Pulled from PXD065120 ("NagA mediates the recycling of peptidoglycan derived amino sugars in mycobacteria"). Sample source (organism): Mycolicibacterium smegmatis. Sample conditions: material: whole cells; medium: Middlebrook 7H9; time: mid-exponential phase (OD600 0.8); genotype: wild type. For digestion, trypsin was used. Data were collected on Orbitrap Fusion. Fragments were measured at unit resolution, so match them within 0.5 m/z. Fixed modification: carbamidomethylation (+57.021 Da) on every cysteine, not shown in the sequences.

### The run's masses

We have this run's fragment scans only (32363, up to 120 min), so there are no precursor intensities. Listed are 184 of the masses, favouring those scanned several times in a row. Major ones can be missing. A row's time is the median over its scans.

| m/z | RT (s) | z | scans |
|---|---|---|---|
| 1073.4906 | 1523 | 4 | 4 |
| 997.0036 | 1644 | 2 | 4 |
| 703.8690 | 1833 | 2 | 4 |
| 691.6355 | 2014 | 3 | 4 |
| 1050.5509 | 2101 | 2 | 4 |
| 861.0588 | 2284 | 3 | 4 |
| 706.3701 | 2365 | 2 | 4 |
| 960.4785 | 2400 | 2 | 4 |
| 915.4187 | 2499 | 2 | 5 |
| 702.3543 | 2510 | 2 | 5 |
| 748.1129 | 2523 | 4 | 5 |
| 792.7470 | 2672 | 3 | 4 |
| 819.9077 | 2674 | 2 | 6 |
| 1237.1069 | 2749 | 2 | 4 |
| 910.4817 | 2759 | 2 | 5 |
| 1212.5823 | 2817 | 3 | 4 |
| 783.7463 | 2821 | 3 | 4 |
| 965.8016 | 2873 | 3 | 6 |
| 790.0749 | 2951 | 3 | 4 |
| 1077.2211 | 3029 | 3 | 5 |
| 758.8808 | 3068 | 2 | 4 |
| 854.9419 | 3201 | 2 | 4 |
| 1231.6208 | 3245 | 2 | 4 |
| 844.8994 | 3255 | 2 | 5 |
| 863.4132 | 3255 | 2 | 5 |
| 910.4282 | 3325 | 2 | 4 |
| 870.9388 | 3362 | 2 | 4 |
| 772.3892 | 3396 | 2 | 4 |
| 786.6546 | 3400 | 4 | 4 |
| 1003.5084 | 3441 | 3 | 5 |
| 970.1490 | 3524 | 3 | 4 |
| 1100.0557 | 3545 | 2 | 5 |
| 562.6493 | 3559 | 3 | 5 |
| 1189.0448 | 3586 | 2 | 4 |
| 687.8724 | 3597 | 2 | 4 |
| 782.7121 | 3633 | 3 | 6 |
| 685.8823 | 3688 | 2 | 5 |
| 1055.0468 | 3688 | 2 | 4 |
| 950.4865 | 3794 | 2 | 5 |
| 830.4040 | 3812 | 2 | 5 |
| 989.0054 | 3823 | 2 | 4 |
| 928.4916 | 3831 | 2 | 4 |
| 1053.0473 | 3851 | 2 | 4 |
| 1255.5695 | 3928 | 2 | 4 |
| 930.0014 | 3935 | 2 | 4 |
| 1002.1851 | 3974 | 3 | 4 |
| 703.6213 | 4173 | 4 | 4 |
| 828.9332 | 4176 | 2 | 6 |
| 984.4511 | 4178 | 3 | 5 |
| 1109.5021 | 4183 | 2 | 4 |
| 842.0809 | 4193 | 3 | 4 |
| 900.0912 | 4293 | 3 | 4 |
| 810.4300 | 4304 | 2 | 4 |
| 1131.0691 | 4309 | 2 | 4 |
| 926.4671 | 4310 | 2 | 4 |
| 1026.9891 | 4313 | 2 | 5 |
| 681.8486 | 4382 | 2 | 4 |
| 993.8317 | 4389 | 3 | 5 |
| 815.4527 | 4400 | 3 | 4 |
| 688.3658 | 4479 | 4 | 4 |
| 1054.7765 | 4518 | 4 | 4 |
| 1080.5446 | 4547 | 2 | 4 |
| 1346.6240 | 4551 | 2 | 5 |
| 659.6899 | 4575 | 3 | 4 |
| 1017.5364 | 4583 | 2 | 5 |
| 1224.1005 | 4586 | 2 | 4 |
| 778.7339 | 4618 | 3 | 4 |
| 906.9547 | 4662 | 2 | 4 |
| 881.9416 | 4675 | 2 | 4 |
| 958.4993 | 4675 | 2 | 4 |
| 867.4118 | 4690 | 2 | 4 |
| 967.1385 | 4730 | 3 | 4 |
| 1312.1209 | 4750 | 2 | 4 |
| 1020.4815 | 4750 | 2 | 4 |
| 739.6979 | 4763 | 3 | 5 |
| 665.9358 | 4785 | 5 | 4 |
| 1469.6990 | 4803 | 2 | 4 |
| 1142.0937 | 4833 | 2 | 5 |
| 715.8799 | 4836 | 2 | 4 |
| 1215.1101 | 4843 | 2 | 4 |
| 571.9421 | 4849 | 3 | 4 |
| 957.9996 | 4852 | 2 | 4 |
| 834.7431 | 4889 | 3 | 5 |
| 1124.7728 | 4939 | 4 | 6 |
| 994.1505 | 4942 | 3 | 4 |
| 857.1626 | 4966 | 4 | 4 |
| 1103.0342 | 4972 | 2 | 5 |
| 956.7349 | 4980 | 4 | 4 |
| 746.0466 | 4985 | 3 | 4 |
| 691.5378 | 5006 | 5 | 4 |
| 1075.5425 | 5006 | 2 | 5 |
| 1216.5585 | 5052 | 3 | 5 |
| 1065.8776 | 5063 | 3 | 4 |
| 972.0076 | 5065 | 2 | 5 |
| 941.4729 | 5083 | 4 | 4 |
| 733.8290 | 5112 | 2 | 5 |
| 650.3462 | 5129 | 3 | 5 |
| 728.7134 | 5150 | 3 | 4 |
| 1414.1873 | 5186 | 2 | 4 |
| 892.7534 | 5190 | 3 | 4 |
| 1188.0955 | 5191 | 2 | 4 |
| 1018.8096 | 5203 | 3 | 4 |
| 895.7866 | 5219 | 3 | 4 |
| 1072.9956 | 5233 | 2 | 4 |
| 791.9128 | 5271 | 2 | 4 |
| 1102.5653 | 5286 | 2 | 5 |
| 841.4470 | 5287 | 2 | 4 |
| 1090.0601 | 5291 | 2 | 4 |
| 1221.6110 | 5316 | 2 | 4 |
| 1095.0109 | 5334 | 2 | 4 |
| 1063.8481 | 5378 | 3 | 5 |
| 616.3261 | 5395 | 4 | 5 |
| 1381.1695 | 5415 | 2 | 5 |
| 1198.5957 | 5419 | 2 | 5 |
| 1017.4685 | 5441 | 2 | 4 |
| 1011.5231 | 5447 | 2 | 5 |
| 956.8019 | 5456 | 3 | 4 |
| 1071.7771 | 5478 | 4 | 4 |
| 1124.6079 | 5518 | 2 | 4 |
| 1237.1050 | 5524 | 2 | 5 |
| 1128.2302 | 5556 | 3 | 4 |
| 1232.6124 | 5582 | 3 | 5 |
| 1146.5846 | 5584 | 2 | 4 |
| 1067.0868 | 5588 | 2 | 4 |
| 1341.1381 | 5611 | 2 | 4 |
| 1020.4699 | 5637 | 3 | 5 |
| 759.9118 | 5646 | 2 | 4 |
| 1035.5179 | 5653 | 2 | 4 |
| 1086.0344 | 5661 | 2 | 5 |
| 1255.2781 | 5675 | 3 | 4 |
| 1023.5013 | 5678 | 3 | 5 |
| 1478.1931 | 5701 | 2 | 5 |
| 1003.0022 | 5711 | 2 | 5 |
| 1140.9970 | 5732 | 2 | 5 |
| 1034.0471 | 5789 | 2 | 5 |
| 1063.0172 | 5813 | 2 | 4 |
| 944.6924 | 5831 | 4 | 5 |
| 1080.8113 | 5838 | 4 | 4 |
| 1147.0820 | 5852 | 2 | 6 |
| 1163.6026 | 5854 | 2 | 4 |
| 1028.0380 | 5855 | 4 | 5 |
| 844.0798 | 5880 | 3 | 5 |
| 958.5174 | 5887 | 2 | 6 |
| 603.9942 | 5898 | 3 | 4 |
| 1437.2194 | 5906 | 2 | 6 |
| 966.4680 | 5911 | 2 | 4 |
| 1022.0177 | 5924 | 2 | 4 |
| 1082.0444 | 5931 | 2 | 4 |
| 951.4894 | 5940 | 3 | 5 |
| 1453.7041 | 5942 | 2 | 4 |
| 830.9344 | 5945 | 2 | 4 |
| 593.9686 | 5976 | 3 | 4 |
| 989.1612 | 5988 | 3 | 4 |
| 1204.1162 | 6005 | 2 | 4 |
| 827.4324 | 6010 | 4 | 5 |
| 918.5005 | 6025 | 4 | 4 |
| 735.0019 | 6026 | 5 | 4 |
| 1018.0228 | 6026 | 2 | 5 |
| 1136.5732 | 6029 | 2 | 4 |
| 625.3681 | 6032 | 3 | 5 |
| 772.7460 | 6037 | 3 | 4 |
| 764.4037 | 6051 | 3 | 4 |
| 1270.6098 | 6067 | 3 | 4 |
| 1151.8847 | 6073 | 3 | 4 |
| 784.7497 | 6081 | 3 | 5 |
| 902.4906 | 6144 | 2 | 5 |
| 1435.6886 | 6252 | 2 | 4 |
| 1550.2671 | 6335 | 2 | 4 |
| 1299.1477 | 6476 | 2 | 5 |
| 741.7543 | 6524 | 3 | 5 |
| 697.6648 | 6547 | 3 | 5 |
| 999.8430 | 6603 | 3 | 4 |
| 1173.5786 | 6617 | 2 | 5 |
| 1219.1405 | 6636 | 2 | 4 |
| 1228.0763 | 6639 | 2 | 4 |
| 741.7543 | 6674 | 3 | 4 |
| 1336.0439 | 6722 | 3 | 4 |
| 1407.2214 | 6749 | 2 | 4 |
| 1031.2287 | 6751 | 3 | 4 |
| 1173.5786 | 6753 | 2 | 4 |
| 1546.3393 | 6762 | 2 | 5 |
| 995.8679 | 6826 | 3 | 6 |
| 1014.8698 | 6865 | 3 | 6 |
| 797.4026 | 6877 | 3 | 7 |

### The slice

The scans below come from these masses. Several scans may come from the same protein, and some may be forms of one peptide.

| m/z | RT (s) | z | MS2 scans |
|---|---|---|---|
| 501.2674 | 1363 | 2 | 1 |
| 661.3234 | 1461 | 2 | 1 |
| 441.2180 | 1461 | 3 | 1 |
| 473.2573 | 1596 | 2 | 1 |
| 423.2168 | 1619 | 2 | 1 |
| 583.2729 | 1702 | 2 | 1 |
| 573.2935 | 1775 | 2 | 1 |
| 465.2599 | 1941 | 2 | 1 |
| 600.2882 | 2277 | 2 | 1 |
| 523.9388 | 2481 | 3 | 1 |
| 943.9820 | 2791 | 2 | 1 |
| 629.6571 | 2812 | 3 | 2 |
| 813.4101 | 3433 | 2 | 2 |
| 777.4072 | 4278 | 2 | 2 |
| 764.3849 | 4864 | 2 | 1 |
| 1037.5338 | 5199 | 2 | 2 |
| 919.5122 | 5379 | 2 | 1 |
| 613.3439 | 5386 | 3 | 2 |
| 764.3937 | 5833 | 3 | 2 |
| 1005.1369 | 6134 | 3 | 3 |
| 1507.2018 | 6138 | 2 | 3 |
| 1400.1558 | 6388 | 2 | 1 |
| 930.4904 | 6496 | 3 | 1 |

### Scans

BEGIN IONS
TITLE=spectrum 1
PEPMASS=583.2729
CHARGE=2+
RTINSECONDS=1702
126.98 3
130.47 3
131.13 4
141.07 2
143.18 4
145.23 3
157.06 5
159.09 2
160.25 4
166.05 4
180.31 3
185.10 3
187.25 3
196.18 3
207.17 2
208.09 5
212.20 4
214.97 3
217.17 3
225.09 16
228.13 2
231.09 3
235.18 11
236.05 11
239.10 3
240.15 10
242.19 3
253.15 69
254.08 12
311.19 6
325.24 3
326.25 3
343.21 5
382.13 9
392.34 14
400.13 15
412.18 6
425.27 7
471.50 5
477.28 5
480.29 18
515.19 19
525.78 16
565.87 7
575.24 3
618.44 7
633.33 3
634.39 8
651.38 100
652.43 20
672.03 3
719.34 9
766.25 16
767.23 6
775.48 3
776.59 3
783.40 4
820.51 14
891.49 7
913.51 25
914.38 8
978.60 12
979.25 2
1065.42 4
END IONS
Fragment ions: 425.27 y3 +HLR, 651.38 y5 +PE, 766.25 y6 +D, 913.51 y7 +F, 525.78 y8^2 +H, 253.15 b2 +DH, 400.13 b3 +F, 515.19 b4 +D, 157.06 y1-18, 633.33 y5-18, 634.39 y5-17, 235.18 b2-18, 382.13 b3-18, 225.09 a2, 652.43 y5 isotope, 767.23 y6 isotope, 914.38 y7 isotope
First choice: DHFDPEHLR (confidence 0.99)
Source protein: Putative Rieske 2Fe-2S iron-sulfur protein MSMEG_6410/MSMEI_6242 (MSMEG_6410, A0R635)

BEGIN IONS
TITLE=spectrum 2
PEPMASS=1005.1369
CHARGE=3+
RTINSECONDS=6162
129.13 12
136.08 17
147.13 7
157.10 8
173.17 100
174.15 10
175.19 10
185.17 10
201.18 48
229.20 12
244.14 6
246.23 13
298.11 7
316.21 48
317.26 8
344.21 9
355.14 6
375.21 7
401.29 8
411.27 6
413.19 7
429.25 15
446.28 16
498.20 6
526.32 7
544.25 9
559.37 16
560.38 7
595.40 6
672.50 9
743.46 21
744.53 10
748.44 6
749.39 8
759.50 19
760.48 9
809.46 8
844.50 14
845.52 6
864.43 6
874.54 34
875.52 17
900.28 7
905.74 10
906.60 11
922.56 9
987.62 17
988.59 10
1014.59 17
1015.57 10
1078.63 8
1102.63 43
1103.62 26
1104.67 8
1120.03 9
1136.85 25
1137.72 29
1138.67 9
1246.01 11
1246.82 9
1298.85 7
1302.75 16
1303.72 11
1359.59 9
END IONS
Fragment ions: 175.19 y1 +R, 544.25 y4 +QIQ, 748.44 y6 +GF, 185.17 b2 +IA, 498.20 b9^2, 526.32 y4-18, 401.29 b4-18, 749.39 a7, 136.08 imm(Y)
First choice: IAYADGWFAEAHDDSSSITLDGFQIQR (confidence 0.60)
Source protein: Putative Rieske 2Fe-2S iron-sulfur protein MSMEG_6410/MSMEI_6242 (MSMEG_6410, A0R635), if the peptide is right

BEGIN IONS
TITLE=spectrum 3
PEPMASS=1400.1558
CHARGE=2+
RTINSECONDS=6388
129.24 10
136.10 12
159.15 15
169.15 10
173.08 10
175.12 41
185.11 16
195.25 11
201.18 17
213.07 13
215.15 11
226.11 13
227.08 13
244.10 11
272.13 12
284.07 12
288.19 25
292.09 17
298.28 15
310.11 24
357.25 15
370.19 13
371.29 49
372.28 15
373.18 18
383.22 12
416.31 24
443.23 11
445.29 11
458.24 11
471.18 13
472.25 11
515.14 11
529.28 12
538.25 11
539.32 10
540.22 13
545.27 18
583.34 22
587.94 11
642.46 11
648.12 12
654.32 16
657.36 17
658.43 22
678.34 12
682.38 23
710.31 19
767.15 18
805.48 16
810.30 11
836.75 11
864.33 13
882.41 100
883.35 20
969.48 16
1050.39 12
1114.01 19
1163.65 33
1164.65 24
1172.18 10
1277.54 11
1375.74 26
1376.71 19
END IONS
Fragment ions: 175.12 y1 +R, 288.19 y2 +L, 416.31 y3 +Q, 658.43 y5 +LE, 805.48 y6 +F, 1163.65 y9 +QMV, 1375.74 y11 +PD, 458.24 b4, 710.31 b6 +DH, 882.41 b8 +GD, 1050.39 b10 +PA, 1277.54 b12 +NI, 864.33 b8-18, 201.18 a2, 682.38 a6, 545.27 y4 or a5, 883.35 b8 isotope, 1164.65 y9 isotope, 1376.71 y11 isotope
First choice: DLNDDHGDPANIFPDQMVFLEQLR (confidence 0.99)
Source protein: Putative Rieske 2Fe-2S iron-sulfur protein MSMEG_6410/MSMEI_6242 (MSMEG_6410, A0R635)

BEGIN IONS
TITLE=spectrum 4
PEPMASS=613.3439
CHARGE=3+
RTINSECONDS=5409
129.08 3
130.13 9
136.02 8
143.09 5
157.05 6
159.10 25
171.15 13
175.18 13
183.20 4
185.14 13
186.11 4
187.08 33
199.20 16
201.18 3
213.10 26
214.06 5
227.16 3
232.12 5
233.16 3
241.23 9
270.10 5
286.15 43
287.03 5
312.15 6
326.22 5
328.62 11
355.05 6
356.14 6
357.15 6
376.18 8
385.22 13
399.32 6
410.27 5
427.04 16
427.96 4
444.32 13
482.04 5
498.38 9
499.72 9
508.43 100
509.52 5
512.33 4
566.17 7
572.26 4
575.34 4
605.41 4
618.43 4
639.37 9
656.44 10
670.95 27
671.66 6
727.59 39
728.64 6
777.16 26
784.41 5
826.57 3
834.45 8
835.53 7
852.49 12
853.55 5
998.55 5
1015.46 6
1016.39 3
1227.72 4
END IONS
Fragment ions: 175.18 y1 +R, 444.32 y3 +LR, 656.44 y5 +PD, 328.62 y5^2, 852.49 y7 +PV, 427.04 y7^2, 1015.46 y8 +Y, 508.43 y8^2, 1227.72 y10 +PD, 670.95 y11^2 +L, 727.59 y12^2 +L, 777.16 y13^2 +V, 826.57 y14^2 +V, 187.08 b2 +DA, 286.15 b3 +V, 385.22 b4 +V, 498.38 b5 +L, 639.37 y5-17, 834.45 y7-18, 998.55 y8-17, 605.41 y10-18^2, 159.10 a2, 136.02 imm(Y), 853.55 y7 isotope, 1016.39 y8 isotope
First choice: DAVVLLPDYPVPDLRR (confidence 0.99)
Source protein: Putative Rieske 2Fe-2S iron-sulfur protein MSMEG_6410/MSMEI_6242 (MSMEG_6410, A0R635)

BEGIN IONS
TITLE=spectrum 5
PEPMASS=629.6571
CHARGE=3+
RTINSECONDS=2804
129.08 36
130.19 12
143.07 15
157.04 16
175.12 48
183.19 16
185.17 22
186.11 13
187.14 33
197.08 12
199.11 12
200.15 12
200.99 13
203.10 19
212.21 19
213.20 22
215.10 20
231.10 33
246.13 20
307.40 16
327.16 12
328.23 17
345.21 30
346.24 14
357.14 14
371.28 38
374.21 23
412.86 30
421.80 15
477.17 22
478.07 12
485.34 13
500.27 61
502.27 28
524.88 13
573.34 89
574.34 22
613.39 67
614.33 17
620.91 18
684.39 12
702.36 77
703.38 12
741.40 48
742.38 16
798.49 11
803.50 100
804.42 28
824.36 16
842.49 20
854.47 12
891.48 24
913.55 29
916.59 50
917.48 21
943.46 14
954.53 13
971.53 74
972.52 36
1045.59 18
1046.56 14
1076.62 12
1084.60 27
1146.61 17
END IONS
Fragment ions: 175.12 y1 +R, 246.13 y2 +A, 374.21 y3 +Q, 502.27 y4 +Q, 573.34 y5 +A, 702.36 y6 +E, 803.50 y7 +T, 916.59 y8 +L, 1045.59 y9 +E, 1146.61 y10 +T, 371.28 b3 +RVD, 500.27 b4 +E, 613.39 b5 +L, 307.40 b5^2, 741.40 b6 +Q, 842.49 b7 +T, 421.80 b7^2, 971.53 b8 +E, 1084.60 b9 +L, 824.36 b7-18, 129.08 a1 or b2^2, 684.39 y6-18 or b12-18^2, 574.34 y5 isotope, 614.33 b5 isotope, 703.38 y6 isotope, 742.38 b6 isotope, 804.42 y7 isotope, 917.48 y8 isotope, 972.52 b8 isotope, 1046.56 y9 isotope
First choice: RVDELQTELTEAQQAR (confidence 0.99)
Source protein: Uncharacterized protein (MSMEG_4306, A0R095)

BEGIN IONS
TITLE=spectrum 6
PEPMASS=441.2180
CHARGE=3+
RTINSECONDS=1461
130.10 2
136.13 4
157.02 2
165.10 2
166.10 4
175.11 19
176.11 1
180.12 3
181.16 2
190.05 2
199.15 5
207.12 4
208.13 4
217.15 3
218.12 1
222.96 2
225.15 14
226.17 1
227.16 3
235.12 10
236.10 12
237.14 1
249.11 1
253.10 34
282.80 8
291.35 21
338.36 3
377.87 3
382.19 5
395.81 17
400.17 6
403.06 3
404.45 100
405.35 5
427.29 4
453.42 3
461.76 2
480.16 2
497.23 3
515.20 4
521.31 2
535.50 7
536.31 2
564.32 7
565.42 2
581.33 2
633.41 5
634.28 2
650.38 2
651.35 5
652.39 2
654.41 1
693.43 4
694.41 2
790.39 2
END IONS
Against scan 1, this peptide measures about 156.10 Da heavier. Shared peaks include scan 1's b2, b3 and b4. Moved by the same mass: that scan's y3 to 581.33 (y4 here).
Fragment ions: 175.11 y1 +R, 581.33 y4 +HLR, 291.35 y4^2, 404.45 y6^2 +PE, 461.76 y7^2 +D, 535.50 y8^2 +F, 253.10 b2 +DH, 400.17 b3 +F, 515.20 b4 +D, 427.29 y3-17, 564.32 y4-17, 235.12 b2-18, 236.10 b2-17, 382.19 b3-18, 497.23 b4-18, 225.15 a2, 565.42 y4-17 isotope
First choice: DHFDPEHLRR (confidence 0.99)
Source protein: Putative Rieske 2Fe-2S iron-sulfur protein MSMEG_6410/MSMEI_6242 (MSMEG_6410, A0R635)

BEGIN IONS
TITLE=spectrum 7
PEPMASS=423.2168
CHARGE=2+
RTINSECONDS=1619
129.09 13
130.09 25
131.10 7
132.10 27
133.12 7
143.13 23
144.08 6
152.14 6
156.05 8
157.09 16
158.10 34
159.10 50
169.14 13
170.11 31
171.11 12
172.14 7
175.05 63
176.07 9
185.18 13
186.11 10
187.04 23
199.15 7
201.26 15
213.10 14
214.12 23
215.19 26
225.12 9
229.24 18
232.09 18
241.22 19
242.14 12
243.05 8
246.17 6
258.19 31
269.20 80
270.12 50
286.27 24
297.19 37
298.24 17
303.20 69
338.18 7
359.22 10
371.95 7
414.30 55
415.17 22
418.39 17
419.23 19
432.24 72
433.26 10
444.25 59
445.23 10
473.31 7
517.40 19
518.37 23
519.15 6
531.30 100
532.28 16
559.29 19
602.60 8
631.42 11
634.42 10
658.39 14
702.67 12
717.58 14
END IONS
Fragment ions: 175.05 y1 +R, 232.09 y2 +G, 303.20 y3 +A, 432.24 y4 +E, 531.30 y5 +V, 359.22 y6^2 +W, 157.09 y1-18, 214.12 y2-18, 297.19 b2-18, 159.10 imm(W), 433.26 y4 isotope, 532.28 y5 isotope
First choice: QWVEAGR (confidence 0.99)
Source protein: Nucleoid-associated protein Lsr2 (lsr2, I7GA06)

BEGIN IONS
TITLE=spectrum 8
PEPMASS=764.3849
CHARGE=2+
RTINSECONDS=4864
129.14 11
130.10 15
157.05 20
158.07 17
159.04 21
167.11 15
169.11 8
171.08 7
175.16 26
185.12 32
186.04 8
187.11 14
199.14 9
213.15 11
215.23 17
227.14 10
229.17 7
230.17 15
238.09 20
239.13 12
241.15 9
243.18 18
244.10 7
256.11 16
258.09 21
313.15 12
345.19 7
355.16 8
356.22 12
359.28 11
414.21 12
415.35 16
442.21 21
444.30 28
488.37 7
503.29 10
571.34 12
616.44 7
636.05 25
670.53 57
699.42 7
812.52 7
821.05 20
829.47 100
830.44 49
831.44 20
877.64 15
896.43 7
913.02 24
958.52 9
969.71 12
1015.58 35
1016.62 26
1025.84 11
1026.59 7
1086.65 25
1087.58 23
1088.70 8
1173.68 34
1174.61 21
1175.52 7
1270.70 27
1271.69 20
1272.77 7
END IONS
Fragment ions: 175.16 y1 +R, 359.28 y3 +AL, 488.37 y4 +E, 829.47 y7 +PML, 415.35 y7^2, 958.52 y8 +E, 1015.58 y9 +G, 1086.65 y10 +A, 1173.68 y11 +S, 1270.70 y12 +P, 636.05 y12^2, 258.09 b2 +WA, 355.16 b3 +P, 442.21 b4 +S, 699.42 b7 +AGE, 157.05 y1-18, 812.52 y7-17, 241.15 b2-17, 230.17 a2, 414.21 a4, 830.44 y7 isotope, 1016.62 y9 isotope, 1174.61 y11 isotope, 1271.69 y12 isotope
First choice: WAPSAGEPMLEALR (confidence 0.99)
Source protein: Putative Rieske 2Fe-2S iron-sulfur protein MSMEG_6410/MSMEI_6242 (MSMEG_6410, A0R635)

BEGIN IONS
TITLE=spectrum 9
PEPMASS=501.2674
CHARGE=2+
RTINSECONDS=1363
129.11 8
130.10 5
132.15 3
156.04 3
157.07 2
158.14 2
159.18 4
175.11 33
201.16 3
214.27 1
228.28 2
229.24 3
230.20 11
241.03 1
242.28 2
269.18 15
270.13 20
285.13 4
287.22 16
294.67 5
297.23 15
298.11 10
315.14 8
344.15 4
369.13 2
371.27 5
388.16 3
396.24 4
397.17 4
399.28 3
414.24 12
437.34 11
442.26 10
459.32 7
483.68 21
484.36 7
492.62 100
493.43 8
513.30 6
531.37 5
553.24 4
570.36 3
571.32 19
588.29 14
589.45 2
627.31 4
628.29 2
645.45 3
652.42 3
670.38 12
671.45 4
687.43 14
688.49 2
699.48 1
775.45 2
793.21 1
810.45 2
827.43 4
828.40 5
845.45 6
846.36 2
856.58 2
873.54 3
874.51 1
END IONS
Relative to scan 7, the neutral mass is about 156.10 Da heavier. The peaks in common include scan 7's y1. Moved by the same mass, divided by the ion's charge: scan 7's y2 to 388.16 (y3 here), y3 to 459.32 (y4 here), y4 to 588.29 (y5 here), y5 to 687.43 (y6 here), y6^2 to 437.34 (y7^2 here).
Fragment ions: 175.11 y1 +R, 388.16 y3 +GR, 459.32 y4 +A, 230.20 y4^2, 588.29 y5 +E, 294.67 y5^2, 687.43 y6 +V, 873.54 y7 +W, 437.34 y7^2, 315.14 b2 +QW, 414.24 b3 +V, 827.43 b7, 158.14 y1-17, 371.27 y3-17, 442.26 y4-17, 570.36 y5-18, 571.32 y5-17, 670.38 y6-17, 297.23 b2-18, 396.24 b3-18, 810.45 b7-17, 287.22 a2, 492.62 prec-18^2, 159.18 imm(W), 589.45 y5 isotope, 688.49 y6 isotope, 874.51 y7 isotope
First choice: QWVEAGRR (confidence 0.99)
Source protein: Nucleoid-associated protein Lsr2 (lsr2, I7GA06)

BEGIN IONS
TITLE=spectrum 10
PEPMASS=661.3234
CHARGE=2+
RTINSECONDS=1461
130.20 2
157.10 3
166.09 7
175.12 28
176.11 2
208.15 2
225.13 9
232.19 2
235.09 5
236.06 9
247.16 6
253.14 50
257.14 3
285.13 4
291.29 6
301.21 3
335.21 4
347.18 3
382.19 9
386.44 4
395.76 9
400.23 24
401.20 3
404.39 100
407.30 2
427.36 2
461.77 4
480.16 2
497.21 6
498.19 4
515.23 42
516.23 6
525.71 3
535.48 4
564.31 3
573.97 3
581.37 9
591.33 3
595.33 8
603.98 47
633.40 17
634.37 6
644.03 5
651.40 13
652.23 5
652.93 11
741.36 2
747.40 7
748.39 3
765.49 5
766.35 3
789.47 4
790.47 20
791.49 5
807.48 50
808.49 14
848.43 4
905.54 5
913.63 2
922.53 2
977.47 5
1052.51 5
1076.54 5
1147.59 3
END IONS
The same neutral mass as scan 6, at another charge and at about the same time. Recurring here: scan 6's b2, b3, b4, y1, y4, y6^2, y7^2 and y8^2.
Fragment ions: 175.12 y1 +R, 581.37 y4 +HLR, 807.48 y6 +PE, 404.39 y6^2, 922.53 y7 +D, 461.77 y7^2, 535.48 y8^2 +F, 603.98 y9^2 +H, 253.14 b2 +DH, 400.23 b3 +F, 515.23 b4 +D, 741.36 b6 +PE, 1147.59 b9 +HLR, 157.10 y1-18, 427.36 y3-17, 564.31 y4-17, 789.47 y6-18, 790.47 y6-17, 905.54 y7-17, 1052.51 y8-17, 235.09 b2-18, 236.06 b2-17, 382.19 b3-18, 497.21 b4-18, 225.13 a2, 401.20 b3 isotope, 516.23 b4 isotope, 791.49 y6-17 isotope, 808.49 y6 isotope
First choice: DHFDPEHLRR (confidence 0.99)
Source protein: Putative Rieske 2Fe-2S iron-sulfur protein MSMEG_6410/MSMEI_6242 (MSMEG_6410, A0R635)

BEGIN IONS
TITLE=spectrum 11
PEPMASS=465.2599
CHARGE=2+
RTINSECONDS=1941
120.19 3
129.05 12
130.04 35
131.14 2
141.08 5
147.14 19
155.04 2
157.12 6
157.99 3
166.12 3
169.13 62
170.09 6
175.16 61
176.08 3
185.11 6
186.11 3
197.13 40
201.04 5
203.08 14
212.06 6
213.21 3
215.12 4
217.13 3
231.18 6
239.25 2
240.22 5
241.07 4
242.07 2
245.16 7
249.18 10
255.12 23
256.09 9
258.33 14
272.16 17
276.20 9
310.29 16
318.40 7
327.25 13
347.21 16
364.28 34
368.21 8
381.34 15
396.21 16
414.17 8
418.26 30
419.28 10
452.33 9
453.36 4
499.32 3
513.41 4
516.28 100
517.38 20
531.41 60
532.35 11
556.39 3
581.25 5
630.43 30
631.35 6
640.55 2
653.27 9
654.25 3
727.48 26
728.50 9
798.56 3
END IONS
Fragment ions: 147.14 y1 +K, 276.20 y2 +E, 347.21 y3 +A, 418.26 y4 +A, 531.41 y5 +L, 630.43 y6 +V, 727.48 y7 +P, 364.28 y7^2, 798.56 y8 +A, 203.08 b2 +MA, 129.05 y1-18, 513.41 y5-18, 185.11 b2-18, 175.16 a2, 272.16 a3, 419.28 y4 isotope, 532.35 y5 isotope, 631.35 y6 isotope, 728.50 y7 isotope
First choice: MAPVLAAEK (confidence 0.99)
Source protein: Putative Rieske 2Fe-2S iron-sulfur protein MSMEG_6410/MSMEI_6242 (MSMEG_6410, A0R635)

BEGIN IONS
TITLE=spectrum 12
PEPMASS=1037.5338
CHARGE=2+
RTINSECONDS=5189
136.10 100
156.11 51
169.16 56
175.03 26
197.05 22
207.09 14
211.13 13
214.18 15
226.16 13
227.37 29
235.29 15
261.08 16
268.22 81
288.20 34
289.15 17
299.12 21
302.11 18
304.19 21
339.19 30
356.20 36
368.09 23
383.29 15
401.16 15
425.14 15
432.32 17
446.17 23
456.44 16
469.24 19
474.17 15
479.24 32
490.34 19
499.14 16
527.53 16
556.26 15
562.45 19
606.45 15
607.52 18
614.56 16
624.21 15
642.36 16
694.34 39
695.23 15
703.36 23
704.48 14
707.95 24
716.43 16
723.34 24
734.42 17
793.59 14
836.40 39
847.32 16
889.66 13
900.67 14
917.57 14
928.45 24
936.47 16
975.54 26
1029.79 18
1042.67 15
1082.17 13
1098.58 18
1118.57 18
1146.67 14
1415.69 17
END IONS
Fragment ions: 156.11 y1 +H, 356.20 y3 +TV, 469.24 y4 +I, 556.26 y5 +S, 703.36 y6 +F, 889.66 y8 +SV, 1118.57 y10 +QT, 707.95 y14^2, 304.19 b3-18, 401.16 b4-18, 642.36 b7-18, 490.34 a5, 136.10 imm(Y)
First choice: GTYPVAAPGAAQTSVFSITVH (confidence 0.90)
Source protein: Aldose 1-epimerase subfamily protein (MSMEG_0717, A0QQD7)

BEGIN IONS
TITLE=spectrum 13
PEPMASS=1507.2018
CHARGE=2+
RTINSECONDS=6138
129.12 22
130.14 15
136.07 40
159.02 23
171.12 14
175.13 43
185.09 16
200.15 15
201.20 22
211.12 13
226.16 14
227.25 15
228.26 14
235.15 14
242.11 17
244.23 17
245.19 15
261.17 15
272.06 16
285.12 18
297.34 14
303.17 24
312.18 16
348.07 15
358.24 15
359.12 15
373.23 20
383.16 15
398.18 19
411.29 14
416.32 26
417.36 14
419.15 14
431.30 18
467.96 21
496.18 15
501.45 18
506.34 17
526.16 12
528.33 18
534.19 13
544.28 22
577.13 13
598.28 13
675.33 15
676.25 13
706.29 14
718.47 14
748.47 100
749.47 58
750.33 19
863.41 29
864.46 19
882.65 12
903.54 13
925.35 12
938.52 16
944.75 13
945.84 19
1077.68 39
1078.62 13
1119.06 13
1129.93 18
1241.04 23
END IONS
Fragment ions: 175.13 y1 +R, 303.17 y2 +Q, 416.32 y3 +I, 544.28 y4 +Q, 748.47 y6 +GF, 863.41 y7 +D, 1077.68 y9 +TL, 1119.06 y20^2, 185.09 b2 +IA, 348.07 b3 +Y, 419.15 b4 +A, 534.19 b5 +D, 285.12 y2-18, 398.18 y3-18, 506.34 a5, 136.07 imm(Y), 159.02 imm(W), 749.47 y6 isotope, 864.46 y7 isotope, 1078.62 y9 isotope
First choice: IAYADGWFAEAHDDSSSITLDGFQIQR (confidence 0.99)
Source protein: Putative Rieske 2Fe-2S iron-sulfur protein MSMEG_6410/MSMEI_6242 (MSMEG_6410, A0R635)

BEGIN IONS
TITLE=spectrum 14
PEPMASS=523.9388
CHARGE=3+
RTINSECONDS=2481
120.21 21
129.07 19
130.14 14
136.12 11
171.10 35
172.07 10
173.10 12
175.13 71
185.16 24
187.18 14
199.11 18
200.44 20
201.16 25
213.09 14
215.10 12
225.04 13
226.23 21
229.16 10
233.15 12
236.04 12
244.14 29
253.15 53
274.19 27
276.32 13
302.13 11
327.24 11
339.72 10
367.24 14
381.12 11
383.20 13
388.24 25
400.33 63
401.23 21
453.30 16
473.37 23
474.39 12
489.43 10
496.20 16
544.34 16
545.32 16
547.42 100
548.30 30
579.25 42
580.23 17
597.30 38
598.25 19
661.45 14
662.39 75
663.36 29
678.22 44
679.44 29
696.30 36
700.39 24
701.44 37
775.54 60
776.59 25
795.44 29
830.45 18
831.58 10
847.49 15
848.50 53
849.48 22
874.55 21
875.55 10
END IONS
Fragment ions: 175.13 y1 +R, 400.33 y3 +PK, 547.42 y4 +F, 274.19 y4^2, 662.39 y5 +D, 775.54 y6 +L, 388.24 y6^2, 874.55 y7 +V, 253.15 b2 +DH, 367.24 b3 +N, 496.20 b4 +E, 597.30 b5 +T, 696.30 b6 +V, 795.44 b7 +V, 579.25 b5-18, 339.72 b6-18^2, 120.21 imm(F), 401.23 y3 isotope, 548.30 y4 isotope, 598.25 b5 isotope, 663.36 y5 isotope, 776.59 y6 isotope, 875.55 y7 isotope
First choice: DHNETVVLDFPKR (confidence 0.99)
Source protein: Putative Rieske 2Fe-2S iron-sulfur protein MSMEG_6410/MSMEI_6242 (MSMEG_6410, A0R635)

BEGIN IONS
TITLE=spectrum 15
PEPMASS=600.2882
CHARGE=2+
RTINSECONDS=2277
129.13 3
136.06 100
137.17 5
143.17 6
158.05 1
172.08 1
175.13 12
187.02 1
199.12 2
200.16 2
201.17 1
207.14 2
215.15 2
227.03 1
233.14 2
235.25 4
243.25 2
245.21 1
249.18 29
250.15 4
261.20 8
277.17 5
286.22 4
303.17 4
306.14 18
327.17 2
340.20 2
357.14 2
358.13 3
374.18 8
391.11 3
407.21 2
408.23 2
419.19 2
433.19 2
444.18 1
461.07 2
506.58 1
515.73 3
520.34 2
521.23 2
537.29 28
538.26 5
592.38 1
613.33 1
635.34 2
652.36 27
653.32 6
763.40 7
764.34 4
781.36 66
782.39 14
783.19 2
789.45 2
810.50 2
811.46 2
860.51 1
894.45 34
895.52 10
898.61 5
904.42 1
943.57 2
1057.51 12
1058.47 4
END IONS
Fragment ions: 175.13 y1 +R, 303.17 y2 +Q, 374.18 y3 +A, 537.29 y4 +Y, 652.36 y5 +D, 781.36 y6 +E, 894.45 y7 +I, 1057.51 y8 +Y, 143.17 b2 +AA, 306.14 b3 +Y, 419.19 b4 +I, 286.22 y2-17, 357.14 y3-17, 763.40 y6-18, 136.06 imm(Y), 538.26 y4 isotope, 653.32 y5 isotope, 782.39 y6 isotope, 895.52 y7 isotope, 1058.47 y8 isotope
First choice: AAYIEDYAQR (confidence 0.99)
Source protein: Putative Rieske 2Fe-2S iron-sulfur protein MSMEG_6410/MSMEI_6242 (MSMEG_6410, A0R635)

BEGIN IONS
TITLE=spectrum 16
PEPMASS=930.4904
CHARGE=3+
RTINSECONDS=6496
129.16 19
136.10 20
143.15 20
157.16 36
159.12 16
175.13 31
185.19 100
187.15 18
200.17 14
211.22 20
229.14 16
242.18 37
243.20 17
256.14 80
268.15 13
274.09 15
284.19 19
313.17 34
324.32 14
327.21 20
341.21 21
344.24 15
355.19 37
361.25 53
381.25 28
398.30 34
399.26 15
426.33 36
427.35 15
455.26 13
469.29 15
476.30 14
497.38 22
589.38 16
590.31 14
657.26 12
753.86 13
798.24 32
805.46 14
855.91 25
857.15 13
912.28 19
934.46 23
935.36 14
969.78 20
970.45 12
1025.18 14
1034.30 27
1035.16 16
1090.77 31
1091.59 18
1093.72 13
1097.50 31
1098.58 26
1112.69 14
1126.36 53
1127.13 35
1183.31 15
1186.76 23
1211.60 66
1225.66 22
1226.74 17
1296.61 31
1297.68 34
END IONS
Fragment ions: 175.13 y1 +R, 274.09 y2 +V, 361.25 y3 +S, 476.30 y4 +D, 589.38 y5 +I, 805.46 y7 +SE, 934.46 y8 +E, 1097.50 y9 +Y, 1225.66 y10 +K, 1296.61 y11 +A, 798.24 y14^2 +AQV, 855.91 y15^2 +D, 912.28 y16^2 +L, 969.78 y17^2 +D, 1034.30 y18^2 +E, 1090.77 y19^2 +L, 1126.36 y20^2 +A, 1211.60 y22^2 +GI, 185.19 b2 +LA, 256.14 b3 +A, 426.33 b5 +LG, 344.24 y3-17, 1025.18 y18-18^2, 398.30 a5, 157.16 a2 or y1-18, 136.10 imm(Y), 935.36 y8 isotope, 1098.58 y9 isotope, 1226.74 y10 isotope
First choice: LAALGIALEDLDAQVAKYESEIDSVR (confidence 0.99)
Source protein: Uncharacterized protein (MSMEG_4306, A0R095)

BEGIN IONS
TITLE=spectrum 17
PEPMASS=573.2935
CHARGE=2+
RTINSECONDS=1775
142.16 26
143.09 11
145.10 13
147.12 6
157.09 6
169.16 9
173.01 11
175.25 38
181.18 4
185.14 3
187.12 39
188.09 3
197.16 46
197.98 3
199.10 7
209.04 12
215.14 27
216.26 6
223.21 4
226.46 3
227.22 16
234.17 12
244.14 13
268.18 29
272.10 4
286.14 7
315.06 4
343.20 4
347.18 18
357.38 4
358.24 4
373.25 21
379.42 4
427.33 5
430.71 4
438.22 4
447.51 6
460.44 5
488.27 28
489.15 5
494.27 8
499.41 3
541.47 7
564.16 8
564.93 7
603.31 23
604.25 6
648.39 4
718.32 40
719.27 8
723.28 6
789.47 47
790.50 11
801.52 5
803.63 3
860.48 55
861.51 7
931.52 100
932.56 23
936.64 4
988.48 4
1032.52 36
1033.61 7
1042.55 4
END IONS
Fragment ions: 175.25 y1 +R, 373.25 y3 +VV, 488.27 y4 +D, 603.31 y5 +D, 718.32 y6 +D, 789.47 y7 +A, 860.48 y8 +A, 430.71 y8^2, 931.52 y9 +A, 1032.52 y10 +T, 215.14 b2 +IT, 286.14 b3 +A, 157.09 y1-18, 197.16 b2-18, 268.18 b3-18, 187.12 a2, 564.16 prec-18^2, 489.15 y4 isotope, 604.25 y5 isotope, 719.27 y6 isotope, 790.50 y7 isotope, 861.51 y8 isotope, 932.56 y9 isotope, 1033.61 y10 isotope
First choice: ITAAADDDVVR (confidence 0.99)
Source protein: Uncharacterized protein (MSMEG_4306, A0R095)

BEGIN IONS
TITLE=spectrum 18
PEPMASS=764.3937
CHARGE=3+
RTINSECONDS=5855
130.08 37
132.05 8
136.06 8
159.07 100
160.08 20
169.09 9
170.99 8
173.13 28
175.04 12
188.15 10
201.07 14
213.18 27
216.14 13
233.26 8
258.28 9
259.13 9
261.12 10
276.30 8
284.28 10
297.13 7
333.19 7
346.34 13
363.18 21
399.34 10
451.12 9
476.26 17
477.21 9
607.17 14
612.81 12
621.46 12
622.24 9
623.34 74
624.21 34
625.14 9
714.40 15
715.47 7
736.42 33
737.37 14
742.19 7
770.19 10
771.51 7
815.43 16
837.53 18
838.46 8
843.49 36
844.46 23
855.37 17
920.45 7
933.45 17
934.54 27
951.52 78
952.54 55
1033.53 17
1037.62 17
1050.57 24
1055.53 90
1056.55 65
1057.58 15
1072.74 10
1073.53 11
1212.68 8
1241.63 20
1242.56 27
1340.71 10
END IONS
Fragment ions: 175.04 y1 +R, 276.30 y2 +T, 363.18 y3 +S, 476.26 y4 +L, 623.34 y5 +F, 736.42 y6 +I, 837.53 y7 +T, 951.52 y8 +N, 1050.57 y9 +V, 201.07 b2 +TV, 714.40 b6, 843.49 b7 +E, 1055.53 b9 +PD, 1241.63 b10 +W, 621.46 b10^2, 1340.71 b11 +V, 933.45 y8-18, 934.54 y8-17, 1033.53 y9-17, 297.13 b3-17, 173.13 a2, 815.43 a7, 159.07 imm(W), 624.21 y5 isotope, 715.47 b6 isotope, 737.37 y6 isotope, 838.46 y7 isotope, 844.46 b7 isotope, 952.54 y8 isotope, 1056.55 b9 isotope
First choice: TVLRDEEPDWVNTIFLSTR (confidence 0.99)
Source protein: Putative Rieske 2Fe-2S iron-sulfur protein MSMEG_6410/MSMEI_6242 (MSMEG_6410, A0R635)

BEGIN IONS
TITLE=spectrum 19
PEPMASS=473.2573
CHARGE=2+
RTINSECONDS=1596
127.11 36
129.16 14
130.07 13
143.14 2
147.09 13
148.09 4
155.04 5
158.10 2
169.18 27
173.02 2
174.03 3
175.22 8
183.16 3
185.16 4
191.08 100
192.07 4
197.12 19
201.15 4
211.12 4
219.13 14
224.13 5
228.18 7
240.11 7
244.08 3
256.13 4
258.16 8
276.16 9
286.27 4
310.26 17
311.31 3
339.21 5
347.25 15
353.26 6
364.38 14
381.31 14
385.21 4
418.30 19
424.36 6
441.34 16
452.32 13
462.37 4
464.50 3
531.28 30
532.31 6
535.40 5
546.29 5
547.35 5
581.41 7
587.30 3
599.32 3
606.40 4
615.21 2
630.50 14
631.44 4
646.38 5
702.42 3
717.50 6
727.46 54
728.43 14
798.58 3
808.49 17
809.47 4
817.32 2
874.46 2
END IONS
Against scan 11, this peptide measures about 15.99 Da heavier. Shared peaks include that scan's y2, y3, y4, y5, y6, y7, y7^2 and y8. Moved by the same mass: that scan's b2 to 219.13.
Fragment ions: 147.09 y1 +K, 276.16 y2 +E, 347.25 y3 +A, 418.30 y4 +A, 531.28 y5 +L, 630.50 y6 +V, 727.46 y7 +P, 364.38 y7^2, 798.58 y8 +A, 219.13 b2 +M(ox)A, 599.32 b6, 129.16 y1-18, 258.16 y2-18, 201.15 b2-18, 581.41 b6-18, 191.08 a2, 532.31 y5 isotope, 631.44 y6 isotope, 728.43 y7 isotope
First choice: M(ox)APVLAAEK (confidence 0.99)
Source protein: Putative Rieske 2Fe-2S iron-sulfur protein MSMEG_6410/MSMEI_6242 (MSMEG_6410, A0R635)

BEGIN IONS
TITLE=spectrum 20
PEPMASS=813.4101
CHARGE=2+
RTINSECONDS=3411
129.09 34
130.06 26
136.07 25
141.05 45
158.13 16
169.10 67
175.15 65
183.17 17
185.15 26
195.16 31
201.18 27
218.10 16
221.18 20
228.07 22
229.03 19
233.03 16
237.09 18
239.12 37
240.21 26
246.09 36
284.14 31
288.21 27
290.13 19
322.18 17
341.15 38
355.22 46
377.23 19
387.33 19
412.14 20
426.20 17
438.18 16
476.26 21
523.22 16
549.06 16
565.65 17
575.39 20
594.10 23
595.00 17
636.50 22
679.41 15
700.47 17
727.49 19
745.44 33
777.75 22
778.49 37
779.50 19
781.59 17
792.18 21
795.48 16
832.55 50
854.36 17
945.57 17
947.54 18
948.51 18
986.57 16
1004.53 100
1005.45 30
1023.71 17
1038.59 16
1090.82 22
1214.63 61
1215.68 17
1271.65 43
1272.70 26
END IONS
Fragment ions: 175.15 y1 +R, 290.13 y2 +D, 377.23 y3 +S, 476.26 y4 +V, 575.39 y5 +V, 745.44 y7 +GL, 832.55 y8 +S, 947.54 y9 +D, 1004.53 y10 +G, 1214.63 y12 +PI, 1271.65 y13 +G, 636.50 y13^2, 169.10 b2 +AP, 240.21 b3 +A, 355.22 b4 +D, 412.14 b5 +G, 679.41 b8 +PIG, 158.13 y1-17, 727.49 y7-18, 141.05 a2, 1005.45 y10 isotope, 1215.68 y12 isotope, 1272.70 y13 isotope
First choice: APADGPIGDSGLVVSDR (confidence 0.99)
Source protein: Putative Rieske 2Fe-2S iron-sulfur protein MSMEG_6410/MSMEI_6242 (MSMEG_6410, A0R635)

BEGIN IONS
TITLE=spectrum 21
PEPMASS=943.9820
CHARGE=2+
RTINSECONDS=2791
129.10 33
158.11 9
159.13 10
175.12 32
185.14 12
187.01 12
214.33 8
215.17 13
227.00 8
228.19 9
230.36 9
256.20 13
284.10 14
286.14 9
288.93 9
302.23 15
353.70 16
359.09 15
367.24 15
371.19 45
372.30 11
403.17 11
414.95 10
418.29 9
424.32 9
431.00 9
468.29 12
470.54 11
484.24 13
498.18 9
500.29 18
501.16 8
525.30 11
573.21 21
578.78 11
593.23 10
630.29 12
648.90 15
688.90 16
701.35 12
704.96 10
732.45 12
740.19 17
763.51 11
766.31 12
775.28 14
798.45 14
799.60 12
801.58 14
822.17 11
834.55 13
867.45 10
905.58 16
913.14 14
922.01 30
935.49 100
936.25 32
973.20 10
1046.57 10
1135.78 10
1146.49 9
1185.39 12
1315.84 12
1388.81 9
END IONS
The same neutral mass as scan 5, in a different charge state and at about the same time. Recurring here: scan 5's b3, b4, y1, y5 and y10.
Fragment ions: 175.12 y1 +R, 573.21 y5, 1146.49 y10, 256.20 b2 +RV, 371.19 b3 +D, 500.29 b4 +E, 158.11 y1-17, 484.24 y4-18, 129.10 a1, 228.19 a2 or y2-18, 372.30 b3 isotope
First choice: RVDELQTELTEAQQAR (confidence 0.90)
Source protein: Uncharacterized protein (MSMEG_4306, A0R095)

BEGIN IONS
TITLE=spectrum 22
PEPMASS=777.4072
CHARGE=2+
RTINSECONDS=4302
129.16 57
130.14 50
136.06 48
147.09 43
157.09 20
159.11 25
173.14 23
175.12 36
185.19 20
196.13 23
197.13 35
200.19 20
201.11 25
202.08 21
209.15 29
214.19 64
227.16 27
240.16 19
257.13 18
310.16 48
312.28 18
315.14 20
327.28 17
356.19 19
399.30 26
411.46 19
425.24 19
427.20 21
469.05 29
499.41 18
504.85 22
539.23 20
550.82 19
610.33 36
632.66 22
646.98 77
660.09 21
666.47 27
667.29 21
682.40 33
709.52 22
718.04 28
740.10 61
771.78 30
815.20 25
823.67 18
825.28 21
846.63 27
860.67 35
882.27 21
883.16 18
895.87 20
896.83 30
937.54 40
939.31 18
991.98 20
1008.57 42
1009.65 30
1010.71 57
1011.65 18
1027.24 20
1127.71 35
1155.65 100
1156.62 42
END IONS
Fragment ions: 399.30 y4, 214.19 b2 +GR, 327.28 b3 +I, 610.33 b6 +PAD, 709.52 b7 +V, 937.54 b9 +ID, 1008.57 b10 +A, 504.85 b10^2, 1155.65 b11 +F, 646.98 b12^2 +H, 682.40 b13^2 +A, 718.04 b14^2 +A, 173.14 y2-18, 196.13 b2-18, 197.13 b2-17, 310.16 b3-17, 1009.65 b10 isotope, 1156.62 b11 isotope
First choice: GRIPADVIDAFHAAT (confidence 0.99)
Source protein: Nucleoid-associated protein Lsr2 (lsr2, I7GA06)

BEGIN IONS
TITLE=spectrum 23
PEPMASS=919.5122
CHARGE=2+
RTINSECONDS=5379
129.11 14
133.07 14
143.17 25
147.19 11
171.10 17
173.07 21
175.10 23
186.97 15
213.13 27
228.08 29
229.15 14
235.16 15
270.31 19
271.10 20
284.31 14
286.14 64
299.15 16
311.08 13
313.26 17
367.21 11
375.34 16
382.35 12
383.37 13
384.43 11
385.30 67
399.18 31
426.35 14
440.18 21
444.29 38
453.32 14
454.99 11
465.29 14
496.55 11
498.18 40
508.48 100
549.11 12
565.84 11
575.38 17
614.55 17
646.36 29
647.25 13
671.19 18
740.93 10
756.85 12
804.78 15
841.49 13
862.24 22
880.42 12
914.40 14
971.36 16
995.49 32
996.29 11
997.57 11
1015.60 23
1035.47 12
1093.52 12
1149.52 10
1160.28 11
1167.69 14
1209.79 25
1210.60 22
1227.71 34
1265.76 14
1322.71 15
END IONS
The same neutral mass as scan 4, in a different charge state and at about the same time. Recurring here: scan 4's b3, b4, b5, y1, y3, y8, y8^2 and y10.
Fragment ions: 175.10 y1 +R, 444.29 y3 +LR, 1015.60 y8, 508.48 y8^2, 565.84 y9^2 +D, 1227.71 y10 +P, 614.55 y10^2, 862.24 y15^2, 186.97 b2 +DA, 286.14 b3 +V, 385.30 b4 +V, 498.18 b5 +L, 313.26 y2-18, 426.35 y3-18, 997.57 y8-18, 1322.71 y11-18, 367.21 b4-18
First choice: DAVVLLPDYPVPDLRR (confidence 0.99)
Source protein: Putative Rieske 2Fe-2S iron-sulfur protein MSMEG_6410/MSMEI_6242 (MSMEG_6410, A0R635)

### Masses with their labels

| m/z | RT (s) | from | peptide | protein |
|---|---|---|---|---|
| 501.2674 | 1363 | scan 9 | QWVEAGRR | lsr2 |
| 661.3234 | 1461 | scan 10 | DHFDPEHLRR | MSMEG_6410 |
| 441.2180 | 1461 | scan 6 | DHFDPEHLRR | MSMEG_6410 |
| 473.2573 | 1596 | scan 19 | M(ox)APVLAAEK | MSMEG_6410 |
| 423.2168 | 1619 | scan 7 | QWVEAGR | lsr2 |
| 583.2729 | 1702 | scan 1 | DHFDPEHLR | MSMEG_6410 |
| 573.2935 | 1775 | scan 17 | ITAAADDDVVR | Uncharacterized protein (A0R095) |
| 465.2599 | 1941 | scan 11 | MAPVLAAEK | MSMEG_6410 |
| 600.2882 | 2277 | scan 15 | AAYIEDYAQR | MSMEG_6410 |
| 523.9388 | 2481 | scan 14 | DHNETVVLDFPKR | MSMEG_6410 |
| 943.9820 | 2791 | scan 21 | RVDELQTELTEAQQAR | Uncharacterized protein (A0R095) |
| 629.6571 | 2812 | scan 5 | RVDELQTELTEAQQAR | Uncharacterized protein (A0R095) |
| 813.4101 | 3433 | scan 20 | APADGPIGDSGLVVSDR | MSMEG_6410 |
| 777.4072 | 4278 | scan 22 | GRIPADVIDAFHAAT | lsr2 |
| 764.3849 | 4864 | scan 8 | WAPSAGEPMLEALR | MSMEG_6410 |
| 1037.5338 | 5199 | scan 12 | GTYPVAAPGAAQTSVFSITVH | Aldose 1-epimerase subfamily protein (A0QQD7) |
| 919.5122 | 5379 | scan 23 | DAVVLLPDYPVPDLRR | MSMEG_6410 |
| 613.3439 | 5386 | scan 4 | DAVVLLPDYPVPDLRR | MSMEG_6410 |
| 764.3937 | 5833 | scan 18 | TVLRDEEPDWVNTIFLSTR | MSMEG_6410 |
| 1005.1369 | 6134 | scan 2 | IAYADGWFAEAHDDSSSITLDGFQIQR (uncertain) | MSMEG_6410, if the peptide is right |
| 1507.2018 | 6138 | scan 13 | IAYADGWFAEAHDDSSSITLDGFQIQR | MSMEG_6410 |
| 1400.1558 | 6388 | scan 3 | DLNDDHGDPANIFPDQMVFLEQLR | MSMEG_6410 |
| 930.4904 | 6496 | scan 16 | LAALGIALEDLDAQVAKYESEIDSVR | Uncharacterized protein (A0R095) |

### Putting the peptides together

- Scans 1, 3, 4, 6, 8, 10, 11, 13, 14, 15, 18, 19, 20 and 23: 11 peptides of Putative Rieske 2Fe-2S iron-sulfur protein MSMEG_6410/MSMEI_6242 (MSMEG_6410, A0R635). These scans cover residues 62-71, 76-91, 128-144, 236-259, 301-319, 322-335, 364-376, 400-418 and 443-469 of its 518 residues. Scan 2 may belong here too.
- Scans 5, 16, 17 and 21: 3 peptides of Uncharacterized protein (MSMEG_4306, A0R095). These scans cover residues 51-76, 137-152 and 219-229 of its 242 residues.
- Scans 7, 9 and 22: 3 peptides of Nucleoid-associated protein Lsr2 (lsr2, I7GA06). These scans cover residues 50-57 and 100-114 of its 114 residues.